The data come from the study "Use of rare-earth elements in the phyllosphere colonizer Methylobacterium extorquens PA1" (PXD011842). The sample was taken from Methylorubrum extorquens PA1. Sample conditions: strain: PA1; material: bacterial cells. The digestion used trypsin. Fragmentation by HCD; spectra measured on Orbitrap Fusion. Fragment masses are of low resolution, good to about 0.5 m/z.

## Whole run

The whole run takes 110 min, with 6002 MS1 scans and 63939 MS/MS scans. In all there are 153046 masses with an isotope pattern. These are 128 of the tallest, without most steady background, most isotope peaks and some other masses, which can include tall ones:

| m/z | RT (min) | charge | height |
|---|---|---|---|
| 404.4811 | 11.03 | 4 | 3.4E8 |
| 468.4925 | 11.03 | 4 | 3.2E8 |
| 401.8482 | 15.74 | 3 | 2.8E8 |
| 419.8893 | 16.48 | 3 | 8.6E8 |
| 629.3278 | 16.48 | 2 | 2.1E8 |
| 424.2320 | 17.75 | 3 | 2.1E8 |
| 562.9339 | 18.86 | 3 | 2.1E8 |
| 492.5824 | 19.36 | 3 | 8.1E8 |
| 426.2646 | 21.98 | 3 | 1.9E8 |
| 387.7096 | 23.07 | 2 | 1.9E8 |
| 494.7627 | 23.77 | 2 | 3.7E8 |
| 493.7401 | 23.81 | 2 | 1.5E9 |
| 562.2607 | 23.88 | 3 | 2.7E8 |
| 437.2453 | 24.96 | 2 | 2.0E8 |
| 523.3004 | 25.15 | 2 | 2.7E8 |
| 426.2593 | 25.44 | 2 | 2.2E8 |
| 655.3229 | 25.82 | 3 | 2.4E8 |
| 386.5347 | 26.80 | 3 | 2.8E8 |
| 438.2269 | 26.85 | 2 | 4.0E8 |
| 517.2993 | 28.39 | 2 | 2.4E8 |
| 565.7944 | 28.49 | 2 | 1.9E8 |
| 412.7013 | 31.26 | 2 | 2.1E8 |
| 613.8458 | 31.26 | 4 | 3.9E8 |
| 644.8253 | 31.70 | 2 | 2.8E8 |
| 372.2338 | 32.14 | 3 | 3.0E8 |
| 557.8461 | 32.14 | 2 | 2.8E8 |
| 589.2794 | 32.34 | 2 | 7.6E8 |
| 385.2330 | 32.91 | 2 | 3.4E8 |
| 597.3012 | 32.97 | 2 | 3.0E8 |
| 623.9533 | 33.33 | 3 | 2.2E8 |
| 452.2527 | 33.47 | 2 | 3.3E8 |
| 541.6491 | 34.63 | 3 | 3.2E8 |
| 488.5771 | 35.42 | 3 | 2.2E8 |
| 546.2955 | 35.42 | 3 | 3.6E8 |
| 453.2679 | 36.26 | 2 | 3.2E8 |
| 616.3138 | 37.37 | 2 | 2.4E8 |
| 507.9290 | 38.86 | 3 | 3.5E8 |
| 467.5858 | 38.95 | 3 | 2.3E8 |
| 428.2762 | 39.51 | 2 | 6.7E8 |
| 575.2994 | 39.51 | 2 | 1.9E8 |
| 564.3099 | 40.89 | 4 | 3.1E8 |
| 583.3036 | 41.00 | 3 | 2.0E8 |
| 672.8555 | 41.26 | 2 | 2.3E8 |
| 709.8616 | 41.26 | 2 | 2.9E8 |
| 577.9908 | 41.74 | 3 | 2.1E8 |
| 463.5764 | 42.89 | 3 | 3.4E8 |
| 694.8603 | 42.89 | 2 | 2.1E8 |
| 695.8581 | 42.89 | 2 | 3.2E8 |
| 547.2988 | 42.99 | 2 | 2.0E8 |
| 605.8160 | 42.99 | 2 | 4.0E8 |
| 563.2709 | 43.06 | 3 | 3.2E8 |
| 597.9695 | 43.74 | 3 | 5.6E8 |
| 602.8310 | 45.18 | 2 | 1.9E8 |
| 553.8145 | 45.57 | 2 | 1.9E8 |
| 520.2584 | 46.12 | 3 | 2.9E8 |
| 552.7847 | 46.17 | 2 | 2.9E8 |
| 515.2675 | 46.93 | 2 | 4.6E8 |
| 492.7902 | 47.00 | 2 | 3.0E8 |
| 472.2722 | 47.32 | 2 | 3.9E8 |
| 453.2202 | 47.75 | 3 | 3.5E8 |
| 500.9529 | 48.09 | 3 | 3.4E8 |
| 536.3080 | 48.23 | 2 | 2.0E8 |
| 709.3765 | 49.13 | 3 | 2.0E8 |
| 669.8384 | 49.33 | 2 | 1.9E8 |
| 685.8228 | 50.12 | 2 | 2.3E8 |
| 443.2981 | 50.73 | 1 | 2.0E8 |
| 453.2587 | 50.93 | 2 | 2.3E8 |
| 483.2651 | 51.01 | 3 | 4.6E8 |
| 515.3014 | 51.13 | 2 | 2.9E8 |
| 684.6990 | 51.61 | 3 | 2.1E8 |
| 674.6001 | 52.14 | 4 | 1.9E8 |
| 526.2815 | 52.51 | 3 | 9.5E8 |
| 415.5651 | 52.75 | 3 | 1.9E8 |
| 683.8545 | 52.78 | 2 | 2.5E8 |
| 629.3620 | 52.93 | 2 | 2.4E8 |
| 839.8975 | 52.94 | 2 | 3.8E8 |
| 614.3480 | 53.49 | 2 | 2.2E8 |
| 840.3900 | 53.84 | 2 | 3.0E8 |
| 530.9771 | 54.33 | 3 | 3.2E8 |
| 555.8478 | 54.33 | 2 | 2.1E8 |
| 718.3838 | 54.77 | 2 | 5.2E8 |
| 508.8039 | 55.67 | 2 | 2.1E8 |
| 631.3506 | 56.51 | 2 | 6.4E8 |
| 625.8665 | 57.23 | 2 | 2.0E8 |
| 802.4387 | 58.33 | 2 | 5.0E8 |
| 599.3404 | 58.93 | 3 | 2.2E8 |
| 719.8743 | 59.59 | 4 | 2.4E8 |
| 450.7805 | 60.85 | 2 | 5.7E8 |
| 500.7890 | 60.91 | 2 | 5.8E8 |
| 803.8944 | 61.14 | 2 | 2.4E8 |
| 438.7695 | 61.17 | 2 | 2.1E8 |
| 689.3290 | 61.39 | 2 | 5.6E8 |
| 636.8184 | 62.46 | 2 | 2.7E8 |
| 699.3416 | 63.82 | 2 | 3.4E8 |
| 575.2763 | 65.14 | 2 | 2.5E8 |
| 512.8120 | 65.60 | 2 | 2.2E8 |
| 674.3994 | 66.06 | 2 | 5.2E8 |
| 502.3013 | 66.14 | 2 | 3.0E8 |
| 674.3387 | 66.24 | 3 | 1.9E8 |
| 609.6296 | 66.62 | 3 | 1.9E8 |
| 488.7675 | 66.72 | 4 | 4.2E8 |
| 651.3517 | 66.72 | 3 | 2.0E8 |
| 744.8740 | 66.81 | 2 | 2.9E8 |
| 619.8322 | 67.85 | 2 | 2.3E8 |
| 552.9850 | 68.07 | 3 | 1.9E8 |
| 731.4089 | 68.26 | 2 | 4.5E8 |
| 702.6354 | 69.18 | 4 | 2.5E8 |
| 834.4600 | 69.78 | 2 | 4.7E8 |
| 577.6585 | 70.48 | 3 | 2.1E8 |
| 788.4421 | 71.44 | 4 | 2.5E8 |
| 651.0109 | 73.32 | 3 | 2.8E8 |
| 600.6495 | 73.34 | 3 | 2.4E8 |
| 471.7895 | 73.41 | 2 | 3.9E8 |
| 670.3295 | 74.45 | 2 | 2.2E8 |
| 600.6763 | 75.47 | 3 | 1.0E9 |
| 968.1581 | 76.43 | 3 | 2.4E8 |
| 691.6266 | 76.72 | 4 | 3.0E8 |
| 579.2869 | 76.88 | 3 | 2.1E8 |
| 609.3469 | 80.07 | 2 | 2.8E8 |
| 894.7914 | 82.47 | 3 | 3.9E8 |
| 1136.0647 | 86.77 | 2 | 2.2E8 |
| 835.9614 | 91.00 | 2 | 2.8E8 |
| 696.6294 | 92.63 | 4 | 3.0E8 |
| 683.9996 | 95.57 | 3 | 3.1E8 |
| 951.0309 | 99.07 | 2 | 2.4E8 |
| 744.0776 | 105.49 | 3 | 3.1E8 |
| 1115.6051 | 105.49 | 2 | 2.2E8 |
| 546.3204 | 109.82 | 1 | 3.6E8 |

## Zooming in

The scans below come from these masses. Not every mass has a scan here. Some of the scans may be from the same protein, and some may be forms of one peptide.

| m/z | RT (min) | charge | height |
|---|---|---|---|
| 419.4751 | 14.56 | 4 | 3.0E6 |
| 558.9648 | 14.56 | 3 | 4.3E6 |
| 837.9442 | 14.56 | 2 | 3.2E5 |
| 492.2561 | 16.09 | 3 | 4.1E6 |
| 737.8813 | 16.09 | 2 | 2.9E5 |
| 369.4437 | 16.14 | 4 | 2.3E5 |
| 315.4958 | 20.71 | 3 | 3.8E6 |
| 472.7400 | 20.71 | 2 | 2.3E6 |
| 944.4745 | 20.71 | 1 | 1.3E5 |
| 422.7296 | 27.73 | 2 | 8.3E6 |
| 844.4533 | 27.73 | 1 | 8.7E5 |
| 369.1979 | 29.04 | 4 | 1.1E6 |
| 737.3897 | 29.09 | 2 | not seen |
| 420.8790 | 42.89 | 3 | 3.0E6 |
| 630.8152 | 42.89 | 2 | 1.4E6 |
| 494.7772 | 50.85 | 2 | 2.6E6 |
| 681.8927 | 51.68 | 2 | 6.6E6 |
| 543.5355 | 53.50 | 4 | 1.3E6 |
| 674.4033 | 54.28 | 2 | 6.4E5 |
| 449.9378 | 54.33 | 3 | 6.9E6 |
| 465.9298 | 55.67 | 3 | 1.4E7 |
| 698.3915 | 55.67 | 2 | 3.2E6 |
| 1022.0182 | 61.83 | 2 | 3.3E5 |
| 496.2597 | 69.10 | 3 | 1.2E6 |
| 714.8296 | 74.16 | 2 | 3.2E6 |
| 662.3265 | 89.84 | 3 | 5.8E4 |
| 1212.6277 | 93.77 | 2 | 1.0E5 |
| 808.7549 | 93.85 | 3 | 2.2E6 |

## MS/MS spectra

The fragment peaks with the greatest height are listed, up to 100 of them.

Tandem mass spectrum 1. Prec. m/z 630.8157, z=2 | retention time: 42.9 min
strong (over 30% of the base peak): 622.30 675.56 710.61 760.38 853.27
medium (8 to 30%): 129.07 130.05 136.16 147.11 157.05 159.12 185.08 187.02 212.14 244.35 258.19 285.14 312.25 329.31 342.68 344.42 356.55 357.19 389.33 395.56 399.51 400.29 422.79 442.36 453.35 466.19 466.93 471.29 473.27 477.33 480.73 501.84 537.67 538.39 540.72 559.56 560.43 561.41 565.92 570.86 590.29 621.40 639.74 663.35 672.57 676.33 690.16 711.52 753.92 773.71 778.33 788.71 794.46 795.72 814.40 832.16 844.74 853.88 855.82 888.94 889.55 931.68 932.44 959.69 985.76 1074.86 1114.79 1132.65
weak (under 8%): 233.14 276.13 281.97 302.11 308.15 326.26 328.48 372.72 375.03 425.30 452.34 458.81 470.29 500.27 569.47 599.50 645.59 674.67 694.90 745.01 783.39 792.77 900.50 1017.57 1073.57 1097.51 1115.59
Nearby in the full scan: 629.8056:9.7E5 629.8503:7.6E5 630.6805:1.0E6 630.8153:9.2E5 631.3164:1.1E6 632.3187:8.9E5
Explained peaks: y1-H2O at 129.07 | y1-NH3 at 130.05 | y1 at 147.11 | y2-H2O at 258.19 | y2 at 276.13 | b2 at 302.11 | y3 at 389.33 | y7++ at 422.79 | b4-H2O at 470.29 | y4-H2O at 500.27 | p-H2O++ at 622.30 | y8 at 959.69 | b9-NH3 at 1097.51
Candidate: WDDAVRELEK
Assignment confidence: high
Source protein: Tetratricopeptide TPR_2 repeat protein (TK0001_2633, A0A2N9APG1, Methylorubrum extorquens)

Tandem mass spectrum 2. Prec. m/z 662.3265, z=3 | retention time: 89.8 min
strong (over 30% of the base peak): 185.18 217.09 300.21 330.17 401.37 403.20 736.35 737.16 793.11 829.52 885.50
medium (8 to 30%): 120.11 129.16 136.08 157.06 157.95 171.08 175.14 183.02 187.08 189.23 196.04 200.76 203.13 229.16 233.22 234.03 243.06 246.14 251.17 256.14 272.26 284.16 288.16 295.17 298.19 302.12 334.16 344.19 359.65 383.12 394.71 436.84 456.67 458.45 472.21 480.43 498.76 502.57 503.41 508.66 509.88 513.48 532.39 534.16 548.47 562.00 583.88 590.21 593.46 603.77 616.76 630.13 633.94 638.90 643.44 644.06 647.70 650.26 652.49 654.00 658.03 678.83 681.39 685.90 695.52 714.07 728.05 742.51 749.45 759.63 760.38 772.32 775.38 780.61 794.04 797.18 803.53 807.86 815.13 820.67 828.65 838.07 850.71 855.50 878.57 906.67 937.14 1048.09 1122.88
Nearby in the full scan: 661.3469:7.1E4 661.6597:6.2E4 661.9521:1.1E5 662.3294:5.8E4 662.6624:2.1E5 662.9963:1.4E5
Explained peaks: imm. F at 120.11 | imm. Y at 136.08 | y1 at 175.14 | a2 at 189.23 | b2 at 217.09 | y2 at 272.26 | b3 at 330.17 | b4 at 401.37 | y3 at 403.20 | y9++ at 562.00 | y10++ at 643.44 | y12++ at 736.35 | b13++ or y6-NH3 at 742.51 | y6 at 759.63 | y13++ at 793.11 | y14++ at 828.65 | y7 at 906.67
Candidate: TDLAIDAYSEFEKVMPR
Assignment confidence: high
Source protein: Tetratricopeptide TPR_2 repeat protein (TK0001_2633, A0A2N9APG1, Methylorubrum extorquens)

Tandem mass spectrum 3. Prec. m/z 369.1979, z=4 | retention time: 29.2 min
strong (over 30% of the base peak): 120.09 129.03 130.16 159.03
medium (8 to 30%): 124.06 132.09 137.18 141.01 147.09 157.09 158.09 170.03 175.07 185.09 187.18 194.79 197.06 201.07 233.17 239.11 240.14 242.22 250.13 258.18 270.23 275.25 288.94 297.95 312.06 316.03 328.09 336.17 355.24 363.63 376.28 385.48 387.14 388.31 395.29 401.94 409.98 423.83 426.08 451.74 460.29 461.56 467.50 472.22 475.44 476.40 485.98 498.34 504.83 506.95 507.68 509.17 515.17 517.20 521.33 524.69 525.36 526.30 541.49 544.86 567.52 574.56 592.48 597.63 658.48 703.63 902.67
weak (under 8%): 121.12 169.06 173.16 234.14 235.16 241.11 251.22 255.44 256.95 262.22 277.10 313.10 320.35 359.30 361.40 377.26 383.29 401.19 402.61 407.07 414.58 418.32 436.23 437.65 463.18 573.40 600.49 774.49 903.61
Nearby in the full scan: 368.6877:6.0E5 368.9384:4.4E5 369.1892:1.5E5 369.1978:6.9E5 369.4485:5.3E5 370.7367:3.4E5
Explained peaks: b2 at 129.03 | y1 at 147.09 | imm. W at 159.03 | b3-H2O at 240.14 | b3 at 258.18 | y2 at 275.25 | y3 at 388.31 | y8++ at 451.74 | y7 at 774.49
Candidate: AGEWQKAEADLKK
Assignment confidence: high
Source protein: Tetratricopeptide TPR_2 repeat protein (TK0001_2633, A0A2N9APG1, Methylorubrum extorquens)

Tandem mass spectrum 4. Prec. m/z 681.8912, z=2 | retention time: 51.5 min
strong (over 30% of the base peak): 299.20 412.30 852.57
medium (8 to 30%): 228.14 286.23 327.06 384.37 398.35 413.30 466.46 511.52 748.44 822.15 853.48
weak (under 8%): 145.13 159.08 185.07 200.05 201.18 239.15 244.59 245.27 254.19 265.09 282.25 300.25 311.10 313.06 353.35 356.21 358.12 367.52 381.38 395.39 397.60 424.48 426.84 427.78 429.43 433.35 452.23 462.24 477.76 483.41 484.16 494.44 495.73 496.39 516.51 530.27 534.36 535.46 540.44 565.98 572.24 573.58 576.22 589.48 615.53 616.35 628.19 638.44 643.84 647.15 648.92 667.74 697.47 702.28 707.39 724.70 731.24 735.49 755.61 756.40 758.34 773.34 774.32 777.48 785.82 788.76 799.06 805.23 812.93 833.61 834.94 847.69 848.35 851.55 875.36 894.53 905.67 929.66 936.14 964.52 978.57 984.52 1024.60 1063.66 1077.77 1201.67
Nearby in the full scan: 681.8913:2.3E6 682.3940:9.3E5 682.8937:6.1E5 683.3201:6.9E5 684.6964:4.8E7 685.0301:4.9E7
Explained peaks: b3-NH3 at 282.25 | b3 at 299.20 | a4 at 384.37 | b4-NH3 at 395.39 | b4 at 412.30 | b4 isotope at 413.30 | y4 at 429.43 | a5 at 483.41 | b5-NH3 at 494.44 | b5 at 511.52 | y7 at 755.61 | y8 at 852.57 | y8 isotope at 853.48
Candidate: ALNLVPPTQPNAK
Assignment confidence: high
Source protein: Tetratricopeptide TPR_2 repeat protein (TK0001_2633, A0A2N9APG1, Methylorubrum extorquens)

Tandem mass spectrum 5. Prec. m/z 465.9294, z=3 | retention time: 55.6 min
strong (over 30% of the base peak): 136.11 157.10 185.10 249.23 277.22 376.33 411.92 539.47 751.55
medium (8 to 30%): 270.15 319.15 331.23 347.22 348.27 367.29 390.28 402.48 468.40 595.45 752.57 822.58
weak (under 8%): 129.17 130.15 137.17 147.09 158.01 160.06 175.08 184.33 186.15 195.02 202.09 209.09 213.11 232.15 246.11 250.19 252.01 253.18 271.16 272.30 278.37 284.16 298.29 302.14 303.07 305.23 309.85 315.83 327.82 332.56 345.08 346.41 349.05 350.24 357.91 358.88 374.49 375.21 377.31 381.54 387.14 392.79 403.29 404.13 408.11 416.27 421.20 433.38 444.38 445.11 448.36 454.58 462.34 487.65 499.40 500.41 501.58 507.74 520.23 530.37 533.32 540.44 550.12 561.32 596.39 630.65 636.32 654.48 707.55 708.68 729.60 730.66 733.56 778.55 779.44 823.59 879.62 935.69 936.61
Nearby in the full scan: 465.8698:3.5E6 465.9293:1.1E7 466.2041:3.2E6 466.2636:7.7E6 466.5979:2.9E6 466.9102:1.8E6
Explained peaks: imm. Y at 136.11 | a2 or y1-H2O at 157.10 | b2 at 185.10 | y5++ or a3 at 270.15 | b3 at 298.29 | y6-H2O++ or y6-NH3++ at 319.15 | y3 at 331.23 | y10+++ or y7-H2O++ at 367.29 | y7++ at 376.33 | y4 at 402.48 | y4 isotope at 403.29 | y8++ at 411.92 | y9++ at 468.40 | y5 at 539.47 | y5 isotope at 540.44 | y6 at 654.48 | y7 at 751.55 | y7 isotope at 752.57 | y8 at 822.58 | y8 isotope at 823.59 | y9 at 935.69 | y9 isotope at 936.61
Candidate: LALYLAPDHAVGR
Assignment confidence: high
Source protein: Tetratricopeptide TPR_2 repeat protein (TK0001_2633, A0A2N9APG1, Methylorubrum extorquens)

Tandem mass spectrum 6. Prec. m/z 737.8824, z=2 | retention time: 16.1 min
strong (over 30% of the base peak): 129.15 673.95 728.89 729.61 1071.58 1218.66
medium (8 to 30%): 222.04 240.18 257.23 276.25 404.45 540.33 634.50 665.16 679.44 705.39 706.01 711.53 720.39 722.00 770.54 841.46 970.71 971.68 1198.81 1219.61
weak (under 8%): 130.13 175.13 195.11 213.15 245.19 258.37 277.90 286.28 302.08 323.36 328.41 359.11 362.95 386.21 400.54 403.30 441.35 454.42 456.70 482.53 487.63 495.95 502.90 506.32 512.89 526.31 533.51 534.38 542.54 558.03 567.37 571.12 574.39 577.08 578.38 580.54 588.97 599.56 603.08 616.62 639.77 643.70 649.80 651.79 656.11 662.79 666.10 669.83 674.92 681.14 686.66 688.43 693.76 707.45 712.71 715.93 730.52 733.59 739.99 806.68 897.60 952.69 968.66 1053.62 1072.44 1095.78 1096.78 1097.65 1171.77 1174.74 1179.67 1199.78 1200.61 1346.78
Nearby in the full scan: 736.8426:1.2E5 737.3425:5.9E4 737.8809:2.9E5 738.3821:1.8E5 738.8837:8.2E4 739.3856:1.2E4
Explained peaks: y1 at 175.13 | b2-NH3 at 240.18 | b2 at 257.23 | y2 at 276.25 | b3 at 404.45 | y4 at 540.33 | b5 at 634.50 | y11-H2O++ at 665.16 | y11++ at 673.95 | b6-NH3 at 688.43 | b6 at 705.39 | p-H2O++ at 728.89 | y6 at 770.54 | y7 at 841.46 | y8 at 970.71 | y8 isotope at 971.68 | y9-H2O at 1053.62 | y9 at 1071.58 | y9 isotope at 1072.44 | y10-H2O at 1200.61 | y10 at 1218.66 | y10 isotope at 1219.61 | y11 at 1346.78
Candidate: KKFTEATETYTR
Assignment confidence: high
Source protein: Tetratricopeptide TPR_2 repeat protein (TK0001_2633, A0A2N9APG1, Methylorubrum extorquens)

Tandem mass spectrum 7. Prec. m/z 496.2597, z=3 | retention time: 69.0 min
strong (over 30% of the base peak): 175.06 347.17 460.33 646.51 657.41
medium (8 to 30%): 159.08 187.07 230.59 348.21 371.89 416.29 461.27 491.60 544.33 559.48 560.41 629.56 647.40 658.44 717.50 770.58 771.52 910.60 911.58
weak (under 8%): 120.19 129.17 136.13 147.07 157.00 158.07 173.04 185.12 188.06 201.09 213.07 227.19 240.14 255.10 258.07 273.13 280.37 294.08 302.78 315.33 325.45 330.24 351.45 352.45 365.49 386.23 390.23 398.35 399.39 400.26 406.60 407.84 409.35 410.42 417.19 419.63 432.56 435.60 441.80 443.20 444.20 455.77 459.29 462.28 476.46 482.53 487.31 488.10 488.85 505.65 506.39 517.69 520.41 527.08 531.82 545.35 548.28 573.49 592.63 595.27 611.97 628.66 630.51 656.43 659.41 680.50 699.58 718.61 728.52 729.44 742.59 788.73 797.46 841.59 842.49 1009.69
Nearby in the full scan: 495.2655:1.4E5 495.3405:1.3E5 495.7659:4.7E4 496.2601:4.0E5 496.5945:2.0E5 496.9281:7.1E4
Explained peaks: imm. Y at 136.13 | y1 at 175.06 | y3 at 347.17 | b3 at 416.29 | y4 at 460.33 | y4 isotope at 461.27 | b4 at 487.31 | b5 at 544.33 | b5 isotope at 545.35 | y5 at 559.48 | y5 isotope at 560.41 | y6 at 646.51 | y6 isotope at 647.40 | b6 at 657.41 | b6 isotope at 658.44 | y7 at 717.50 | y7 isotope at 718.61 | b7 at 770.58 | b8 at 841.59 | b9-H2O at 910.60 | b9-H2O isotope at 911.58
Candidate: DYHAGLIASVIGDR
Assignment confidence: high
Source protein: Tetratricopeptide TPR_2 repeat protein (TK0001_2633, A0A2N9APG1, Methylorubrum extorquens)

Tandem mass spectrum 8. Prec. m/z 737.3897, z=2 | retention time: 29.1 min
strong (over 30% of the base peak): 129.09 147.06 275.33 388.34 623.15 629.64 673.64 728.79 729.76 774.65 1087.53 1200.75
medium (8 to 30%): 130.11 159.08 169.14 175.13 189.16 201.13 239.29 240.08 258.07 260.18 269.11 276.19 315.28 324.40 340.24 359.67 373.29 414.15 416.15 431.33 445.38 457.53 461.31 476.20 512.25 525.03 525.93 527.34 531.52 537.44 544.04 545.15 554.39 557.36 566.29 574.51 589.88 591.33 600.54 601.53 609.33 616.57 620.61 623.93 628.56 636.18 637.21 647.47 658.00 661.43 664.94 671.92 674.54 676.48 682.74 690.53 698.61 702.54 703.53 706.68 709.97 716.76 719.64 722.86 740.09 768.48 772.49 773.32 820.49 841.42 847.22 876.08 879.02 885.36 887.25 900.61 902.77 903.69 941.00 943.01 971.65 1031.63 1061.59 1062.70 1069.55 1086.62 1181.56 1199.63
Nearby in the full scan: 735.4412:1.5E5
The same neutral mass as scan 3, in a different charge state and at about the same time. Shared peaks include that scan's b2, b3, y1, y2, y3 and y7.
Explained peaks: b2 at 129.09 | y1 at 147.06 | imm. W at 159.08 | b3 at 258.07 | y2 at 275.33 | y3 at 388.34 | a4 at 416.15 | b5-H2O at 554.39 | y5-NH3 at 557.36 | y5 at 574.51 | y11++ at 673.64 | y6 at 703.53 | p-H2O++ at 728.79 | y7 at 774.65 | b8 at 900.61 | y8 at 902.77 | b9 at 971.65 | b10-NH3 at 1069.55 | b10 at 1086.62 | b11-H2O at 1181.56 | b11 at 1199.63
Candidate: AGEWQKAEADLKK
Assignment confidence: high
Source protein: Tetratricopeptide TPR_2 repeat protein (TK0001_2633, A0A2N9APG1, Methylorubrum extorquens)

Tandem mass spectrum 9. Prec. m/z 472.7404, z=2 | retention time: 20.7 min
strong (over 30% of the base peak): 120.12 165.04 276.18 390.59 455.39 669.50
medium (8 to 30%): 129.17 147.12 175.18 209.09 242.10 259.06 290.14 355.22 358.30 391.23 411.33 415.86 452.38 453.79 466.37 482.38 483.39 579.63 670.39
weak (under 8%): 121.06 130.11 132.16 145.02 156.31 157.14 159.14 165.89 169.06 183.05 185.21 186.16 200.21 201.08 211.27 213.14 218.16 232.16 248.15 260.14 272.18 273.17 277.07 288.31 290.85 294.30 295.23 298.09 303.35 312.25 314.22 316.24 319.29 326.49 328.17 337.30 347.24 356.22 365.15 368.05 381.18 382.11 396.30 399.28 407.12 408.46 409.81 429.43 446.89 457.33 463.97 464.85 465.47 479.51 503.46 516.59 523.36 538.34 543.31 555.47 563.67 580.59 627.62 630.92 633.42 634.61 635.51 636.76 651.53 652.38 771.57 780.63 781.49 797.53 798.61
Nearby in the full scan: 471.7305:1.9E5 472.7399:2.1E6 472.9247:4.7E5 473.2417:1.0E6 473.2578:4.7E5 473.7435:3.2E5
Explained peaks: y1-H2O at 129.17 | y1 at 147.12 | imm. W at 159.14 | y2-H2O at 200.21 | y2 at 218.16 | y4++ at 242.10 | a2 at 248.15 | b2-NH3 at 259.06 | b2 at 276.18 | y3 at 355.22 | y3 isotope at 356.22 | y4-NH3 at 466.37 | y5 at 669.50 | y5 isotope at 670.39 | y6 at 797.53 | y6 isotope at 798.61
Candidate: FQWQHAK
Assignment confidence: high
Source protein: Tetratricopeptide TPR_2 repeat protein (TK0001_2633, A0A2N9APG1, Methylorubrum extorquens)

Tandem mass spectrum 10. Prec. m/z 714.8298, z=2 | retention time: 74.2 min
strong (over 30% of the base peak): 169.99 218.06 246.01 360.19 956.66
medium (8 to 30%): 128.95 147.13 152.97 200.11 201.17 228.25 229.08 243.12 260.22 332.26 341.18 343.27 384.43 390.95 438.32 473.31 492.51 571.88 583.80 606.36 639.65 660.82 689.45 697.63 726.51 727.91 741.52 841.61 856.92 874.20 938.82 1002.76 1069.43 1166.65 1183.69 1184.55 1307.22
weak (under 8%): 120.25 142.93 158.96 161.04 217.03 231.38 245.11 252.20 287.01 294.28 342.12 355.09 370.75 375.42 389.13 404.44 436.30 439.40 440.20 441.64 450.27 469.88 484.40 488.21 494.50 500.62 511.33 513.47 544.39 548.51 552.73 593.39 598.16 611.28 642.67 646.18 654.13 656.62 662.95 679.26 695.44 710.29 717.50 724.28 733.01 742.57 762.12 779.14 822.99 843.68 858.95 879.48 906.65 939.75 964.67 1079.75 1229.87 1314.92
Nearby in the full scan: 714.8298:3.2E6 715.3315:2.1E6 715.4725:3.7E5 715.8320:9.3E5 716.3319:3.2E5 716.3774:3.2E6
Explained peaks: imm. F at 120.25 | y1 at 147.13 | a2 at 218.06 | b2-H2O at 228.25 | b2-NH3 at 229.08 | b2 at 246.01 | y2 at 260.22 | a3 at 332.26 | b3-NH3 at 343.27 | b3 at 360.19 | b4 at 473.31 | y4 at 492.51 | y5 at 639.65 | y6 at 726.51 | y7 at 841.61 | y8 at 956.66 | y9 at 1069.43 | y10-NH3 at 1166.65 | y10 at 1183.69 | y10 isotope at 1184.55
Candidate: NMNIDDSFTMLK
Assignment confidence: high
Source protein: Tetratricopeptide TPR_2 repeat protein (TK0001_2633, A0A2N9APG1, Methylorubrum extorquens)

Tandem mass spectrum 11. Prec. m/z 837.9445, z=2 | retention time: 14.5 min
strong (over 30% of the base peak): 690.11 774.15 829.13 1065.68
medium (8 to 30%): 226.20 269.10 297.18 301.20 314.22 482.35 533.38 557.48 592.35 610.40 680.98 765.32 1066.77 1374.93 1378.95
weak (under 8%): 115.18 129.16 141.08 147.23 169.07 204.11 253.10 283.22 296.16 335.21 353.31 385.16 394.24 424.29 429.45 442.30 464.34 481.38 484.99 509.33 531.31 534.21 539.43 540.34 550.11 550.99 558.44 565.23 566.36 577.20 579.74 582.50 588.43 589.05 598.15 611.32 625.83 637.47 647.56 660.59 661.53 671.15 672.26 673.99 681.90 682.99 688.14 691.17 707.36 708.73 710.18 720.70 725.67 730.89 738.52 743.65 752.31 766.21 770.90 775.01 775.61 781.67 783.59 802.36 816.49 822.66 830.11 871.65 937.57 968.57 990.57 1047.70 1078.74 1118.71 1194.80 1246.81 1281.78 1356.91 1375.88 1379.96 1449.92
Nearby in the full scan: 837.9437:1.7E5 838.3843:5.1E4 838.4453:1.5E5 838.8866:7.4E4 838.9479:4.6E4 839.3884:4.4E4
Explained peaks: y1 at 147.23 | y2 at 204.11 | b3 at 226.20 | a4 at 269.10 | y3-H2O at 283.22 | b4 at 297.18 | y3 at 301.20 | b5 at 394.24 | y4 at 429.45 | b6 at 481.38 | y10++ at 484.99 | y11++ at 533.38 | y5-H2O at 539.43 | y5 at 557.48 | y5 isotope at 558.44 | a7 at 582.50 | b7-H2O at 592.35 | b7 at 610.40 | b7 isotope at 611.32 | y14-H2O++ at 680.98 | y14++ at 690.11 | b8 at 707.36 | y7 at 743.65 | b17++ or y16-H2O++ at 765.32 | y16++ at 774.15 | p-H2O++ at 829.13 | y9 at 871.65 | y10 at 968.57 | y11-H2O at 1047.70 | y11 at 1065.68 | y11 isotope at 1066.77 | b13 at 1118.71 | y12 at 1194.80 | b14 at 1246.81 | y13 at 1281.78 | b15-H2O at 1356.91 | b15 at 1374.93 | b15 isotope at 1375.88 | y14 at 1378.95 | y14 isotope at 1379.96 | y15 at 1449.92
Candidate: GAPAPSEPPGAADKKPGK
Assignment confidence: high
Source protein: Tetratricopeptide TPR_2 repeat protein (TK0001_2633, A0A2N9APG1, Methylorubrum extorquens)

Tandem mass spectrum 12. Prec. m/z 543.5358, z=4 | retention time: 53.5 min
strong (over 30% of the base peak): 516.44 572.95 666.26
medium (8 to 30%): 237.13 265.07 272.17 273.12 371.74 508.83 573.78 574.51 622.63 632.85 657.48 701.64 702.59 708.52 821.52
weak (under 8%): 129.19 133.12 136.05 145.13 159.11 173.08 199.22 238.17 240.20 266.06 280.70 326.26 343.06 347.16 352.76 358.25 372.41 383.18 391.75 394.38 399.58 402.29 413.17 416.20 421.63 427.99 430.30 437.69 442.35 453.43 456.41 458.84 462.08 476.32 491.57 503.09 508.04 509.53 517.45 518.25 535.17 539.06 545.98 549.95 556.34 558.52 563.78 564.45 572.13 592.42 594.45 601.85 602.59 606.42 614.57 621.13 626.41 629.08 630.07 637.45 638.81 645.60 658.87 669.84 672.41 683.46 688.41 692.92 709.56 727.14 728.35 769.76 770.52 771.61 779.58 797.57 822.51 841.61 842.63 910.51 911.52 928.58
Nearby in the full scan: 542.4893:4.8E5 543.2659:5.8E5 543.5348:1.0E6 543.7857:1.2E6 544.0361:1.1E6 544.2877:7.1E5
Explained peaks: imm. Y at 136.05 | b3 at 416.20 | y9++ at 516.44 | y10++ at 572.95 | y11++ at 622.63 | y12++ at 666.26 | y13++ at 701.64 | b9 at 928.58
Candidate: DYHAGLIASVIGDRAEAERK
Assignment confidence: high
Source protein: Tetratricopeptide TPR_2 repeat protein (TK0001_2633, A0A2N9APG1, Methylorubrum extorquens)

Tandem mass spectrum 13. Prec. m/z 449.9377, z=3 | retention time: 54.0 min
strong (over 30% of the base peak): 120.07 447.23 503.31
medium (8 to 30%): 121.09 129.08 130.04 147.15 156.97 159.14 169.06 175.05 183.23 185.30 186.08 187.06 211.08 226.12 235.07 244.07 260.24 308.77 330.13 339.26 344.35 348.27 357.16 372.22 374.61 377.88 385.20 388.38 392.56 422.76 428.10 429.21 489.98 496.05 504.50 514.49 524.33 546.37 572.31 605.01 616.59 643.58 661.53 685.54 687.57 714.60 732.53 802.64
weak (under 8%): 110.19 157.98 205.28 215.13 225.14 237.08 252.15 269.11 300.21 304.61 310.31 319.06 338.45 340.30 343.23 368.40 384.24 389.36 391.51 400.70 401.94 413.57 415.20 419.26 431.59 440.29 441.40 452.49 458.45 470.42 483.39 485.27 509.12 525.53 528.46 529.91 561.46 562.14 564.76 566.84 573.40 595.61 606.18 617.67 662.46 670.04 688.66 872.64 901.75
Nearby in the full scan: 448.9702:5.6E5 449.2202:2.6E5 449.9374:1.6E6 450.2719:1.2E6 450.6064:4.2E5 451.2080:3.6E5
Explained peaks: y1 at 147.15 | b2 at 235.07 | y2 at 260.24 | y6++ at 344.35 | b3 at 348.27 | y10+++ at 372.22 | y3 at 388.38 | y7++ at 401.94 | b4 at 447.23 | y4 at 503.31 | y4 isotope at 504.50 | b5-H2O at 528.46 | b5 at 546.37 | y5 at 616.59 | y5 isotope at 617.67 | b6 at 661.53 | b6 isotope at 662.46 | y6 at 687.57 | y6 isotope at 688.66 | b7 at 732.53 | y7 at 802.64 | y8 at 901.75
Candidate: HPLVVDALDKLK
Assignment confidence: high
Source protein: Tetratricopeptide TPR_2 repeat protein (TK0001_2633, A0A2N9APG1, Methylorubrum extorquens)

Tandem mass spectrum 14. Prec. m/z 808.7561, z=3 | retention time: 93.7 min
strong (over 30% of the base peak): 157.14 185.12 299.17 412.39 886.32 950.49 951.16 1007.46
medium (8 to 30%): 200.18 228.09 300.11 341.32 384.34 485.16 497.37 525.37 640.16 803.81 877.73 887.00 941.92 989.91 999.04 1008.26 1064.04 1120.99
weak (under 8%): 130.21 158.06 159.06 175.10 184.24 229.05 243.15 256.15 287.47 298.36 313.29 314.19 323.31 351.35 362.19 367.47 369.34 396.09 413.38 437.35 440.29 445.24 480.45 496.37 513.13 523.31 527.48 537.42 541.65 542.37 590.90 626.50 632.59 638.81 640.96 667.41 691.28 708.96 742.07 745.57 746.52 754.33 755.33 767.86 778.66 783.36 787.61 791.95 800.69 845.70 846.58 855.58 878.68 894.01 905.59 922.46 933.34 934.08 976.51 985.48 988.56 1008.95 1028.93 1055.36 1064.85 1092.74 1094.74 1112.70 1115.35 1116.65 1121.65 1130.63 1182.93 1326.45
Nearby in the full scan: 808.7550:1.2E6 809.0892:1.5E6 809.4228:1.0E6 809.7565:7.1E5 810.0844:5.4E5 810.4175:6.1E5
Explained peaks: a2 or y1-H2O at 157.14 | imm. W at 159.06 | y1 at 175.10 | b2 at 185.12 | b3 at 299.17 | a4 at 384.34 | b4 at 412.39 | b4 isotope at 413.38 | y3 at 485.16 | a5 at 497.37 | b5 at 525.37 | b12++ at 640.16 | y6 at 846.58 | y14++ at 886.32 | y15-NH3++ or y15-H2O++ at 941.92 | y15++ at 950.49 | y16++ at 1007.46 | y17++ at 1064.04 | y18++ at 1120.99
Candidate: AINLIEPGREANNWTLFYFR
Assignment confidence: high
Source protein: Tetratricopeptide TPR_2 repeat protein (TK0001_2633, A0A2N9APG1, Methylorubrum extorquens)

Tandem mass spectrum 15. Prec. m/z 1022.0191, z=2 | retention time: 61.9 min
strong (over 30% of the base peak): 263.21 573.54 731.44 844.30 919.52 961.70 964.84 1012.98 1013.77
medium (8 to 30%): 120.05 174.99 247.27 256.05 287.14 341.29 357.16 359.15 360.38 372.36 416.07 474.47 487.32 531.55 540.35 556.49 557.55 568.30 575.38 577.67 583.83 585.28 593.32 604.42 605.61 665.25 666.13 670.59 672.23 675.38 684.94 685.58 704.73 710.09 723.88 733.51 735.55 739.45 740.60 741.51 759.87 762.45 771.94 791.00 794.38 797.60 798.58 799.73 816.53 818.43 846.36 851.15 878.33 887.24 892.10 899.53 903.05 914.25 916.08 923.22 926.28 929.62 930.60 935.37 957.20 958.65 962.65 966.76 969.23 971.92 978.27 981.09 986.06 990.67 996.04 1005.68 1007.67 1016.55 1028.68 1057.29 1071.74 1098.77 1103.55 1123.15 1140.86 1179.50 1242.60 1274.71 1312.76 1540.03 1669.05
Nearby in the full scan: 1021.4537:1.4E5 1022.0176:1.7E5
Against scan 7, the neutral mass is about 556.27 Da heavier. Recurring here: that scan's b3, b4 and y1. Shifted by that mass: scan 7's y4 to 1016.55 (y9 here).
Explained peaks: y1 at 174.99 | y2-NH3 at 287.14 | b3 at 416.07 | b4 at 487.32 | y5 at 575.38 | y6 at 731.44 | y7 at 846.36 | y18++ at 964.84 | p-H2O++ at 1012.98 | y9 at 1016.55 | b13 at 1312.76 | b16 at 1669.05
Candidate: DYHAGLIASVIGDRAEAER
Assignment confidence: high
Source protein: Tetratricopeptide TPR_2 repeat protein (TK0001_2633, A0A2N9APG1, Methylorubrum extorquens)

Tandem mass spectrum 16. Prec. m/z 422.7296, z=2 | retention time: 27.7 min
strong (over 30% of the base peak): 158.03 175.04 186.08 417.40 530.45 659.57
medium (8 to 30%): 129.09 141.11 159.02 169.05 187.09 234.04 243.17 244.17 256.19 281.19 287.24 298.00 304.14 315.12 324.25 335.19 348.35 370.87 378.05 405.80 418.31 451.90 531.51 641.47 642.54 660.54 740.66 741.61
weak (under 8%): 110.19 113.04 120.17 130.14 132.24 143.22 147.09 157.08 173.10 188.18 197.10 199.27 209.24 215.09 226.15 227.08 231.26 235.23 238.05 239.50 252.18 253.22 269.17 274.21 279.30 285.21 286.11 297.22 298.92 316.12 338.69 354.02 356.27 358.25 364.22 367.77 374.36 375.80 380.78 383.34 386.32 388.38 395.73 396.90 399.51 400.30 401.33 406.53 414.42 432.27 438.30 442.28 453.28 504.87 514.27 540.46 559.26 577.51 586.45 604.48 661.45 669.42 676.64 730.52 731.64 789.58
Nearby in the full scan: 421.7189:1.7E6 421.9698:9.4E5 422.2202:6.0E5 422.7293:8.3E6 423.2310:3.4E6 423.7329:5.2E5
Explained peaks: a2 at 158.03 | b2-NH3 at 169.05 | y1 at 175.04 | b2 at 186.08 | a3 or y2-NH3 at 287.24 | b3-NH3 at 298.00 | y2 at 304.14 | b3 at 315.12 | y3 at 417.40 | y3 isotope at 418.31 | y4 at 530.45 | y4 isotope at 531.51 | y5 at 659.57 | y5 isotope at 660.54
Candidate: NAELLER
Assignment confidence: high
Source protein: Tetratricopeptide TPR_2 repeat protein (TK0001_2633, A0A2N9APG1, Methylorubrum extorquens)

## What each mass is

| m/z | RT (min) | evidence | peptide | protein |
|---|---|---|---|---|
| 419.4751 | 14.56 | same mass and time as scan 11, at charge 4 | GAPAPSEPPGAADKKPGK | Tetratricopeptide TPR_2 repeat protein (A0A2N9APG1) |
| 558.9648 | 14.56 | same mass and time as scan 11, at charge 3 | GAPAPSEPPGAADKKPGK | Tetratricopeptide TPR_2 repeat protein (A0A2N9APG1) |
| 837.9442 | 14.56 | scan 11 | GAPAPSEPPGAADKKPGK | Tetratricopeptide TPR_2 repeat protein (A0A2N9APG1) |
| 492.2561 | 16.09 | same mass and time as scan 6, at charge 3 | KKFTEATETYTR | Tetratricopeptide TPR_2 repeat protein (A0A2N9APG1) |
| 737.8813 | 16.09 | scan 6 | KKFTEATETYTR | Tetratricopeptide TPR_2 repeat protein (A0A2N9APG1) |
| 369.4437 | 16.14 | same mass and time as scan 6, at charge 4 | KKFTEATETYTR | Tetratricopeptide TPR_2 repeat protein (A0A2N9APG1) |
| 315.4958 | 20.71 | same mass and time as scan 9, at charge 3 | FQWQHAK | Tetratricopeptide TPR_2 repeat protein (A0A2N9APG1) |
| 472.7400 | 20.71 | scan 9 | FQWQHAK | Tetratricopeptide TPR_2 repeat protein (A0A2N9APG1) |
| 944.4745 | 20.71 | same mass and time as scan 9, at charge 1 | FQWQHAK | Tetratricopeptide TPR_2 repeat protein (A0A2N9APG1) |
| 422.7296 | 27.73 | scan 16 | NAELLER | Tetratricopeptide TPR_2 repeat protein (A0A2N9APG1) |
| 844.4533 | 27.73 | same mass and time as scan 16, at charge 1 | NAELLER | Tetratricopeptide TPR_2 repeat protein (A0A2N9APG1) |
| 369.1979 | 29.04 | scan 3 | AGEWQKAEADLKK | Tetratricopeptide TPR_2 repeat protein (A0A2N9APG1) |
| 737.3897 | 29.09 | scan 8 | AGEWQKAEADLKK | Tetratricopeptide TPR_2 repeat protein (A0A2N9APG1) |
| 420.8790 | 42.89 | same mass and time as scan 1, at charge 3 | WDDAVRELEK | Tetratricopeptide TPR_2 repeat protein (A0A2N9APG1) |
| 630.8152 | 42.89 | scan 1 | WDDAVRELEK | Tetratricopeptide TPR_2 repeat protein (A0A2N9APG1) |
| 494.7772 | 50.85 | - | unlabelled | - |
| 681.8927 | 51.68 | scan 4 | ALNLVPPTQPNAK | Tetratricopeptide TPR_2 repeat protein (A0A2N9APG1) |
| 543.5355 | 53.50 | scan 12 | DYHAGLIASVIGDRAEAERK | Tetratricopeptide TPR_2 repeat protein (A0A2N9APG1) |
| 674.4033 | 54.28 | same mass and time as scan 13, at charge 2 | HPLVVDALDKLK | Tetratricopeptide TPR_2 repeat protein (A0A2N9APG1) |
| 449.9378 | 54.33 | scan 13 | HPLVVDALDKLK | Tetratricopeptide TPR_2 repeat protein (A0A2N9APG1) |
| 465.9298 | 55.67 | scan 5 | LALYLAPDHAVGR | Tetratricopeptide TPR_2 repeat protein (A0A2N9APG1) |
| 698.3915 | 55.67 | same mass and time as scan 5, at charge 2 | LALYLAPDHAVGR | Tetratricopeptide TPR_2 repeat protein (A0A2N9APG1) |
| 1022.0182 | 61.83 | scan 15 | DYHAGLIASVIGDRAEAER | Tetratricopeptide TPR_2 repeat protein (A0A2N9APG1) |
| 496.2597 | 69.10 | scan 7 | DYHAGLIASVIGDR | Tetratricopeptide TPR_2 repeat protein (A0A2N9APG1) |
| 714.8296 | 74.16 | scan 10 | NMNIDDSFTMLK | Tetratricopeptide TPR_2 repeat protein (A0A2N9APG1) |
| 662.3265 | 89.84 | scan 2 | TDLAIDAYSEFEKVMPR | Tetratricopeptide TPR_2 repeat protein (A0A2N9APG1) |
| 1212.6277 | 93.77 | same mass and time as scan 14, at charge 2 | AINLIEPGREANNWTLFYFR | Tetratricopeptide TPR_2 repeat protein (A0A2N9APG1) |
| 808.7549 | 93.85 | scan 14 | AINLIEPGREANNWTLFYFR | Tetratricopeptide TPR_2 repeat protein (A0A2N9APG1) |

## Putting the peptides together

- Scans 1, 2, 3, 4, 5, 6, 7, 8, 9, 10, 11, 12, 13, 14, 15 and 16: 15 peptides of Tetratricopeptide TPR_2 repeat protein (TK0001_2633, A0A2N9APG1, Methylorubrum extorquens). These scans cover residues 82-88, 188-207, 235-263, 305-317, 396-427, 434-459, 474-485, 511-520, 550-556 and 616-633 of its 633 residues.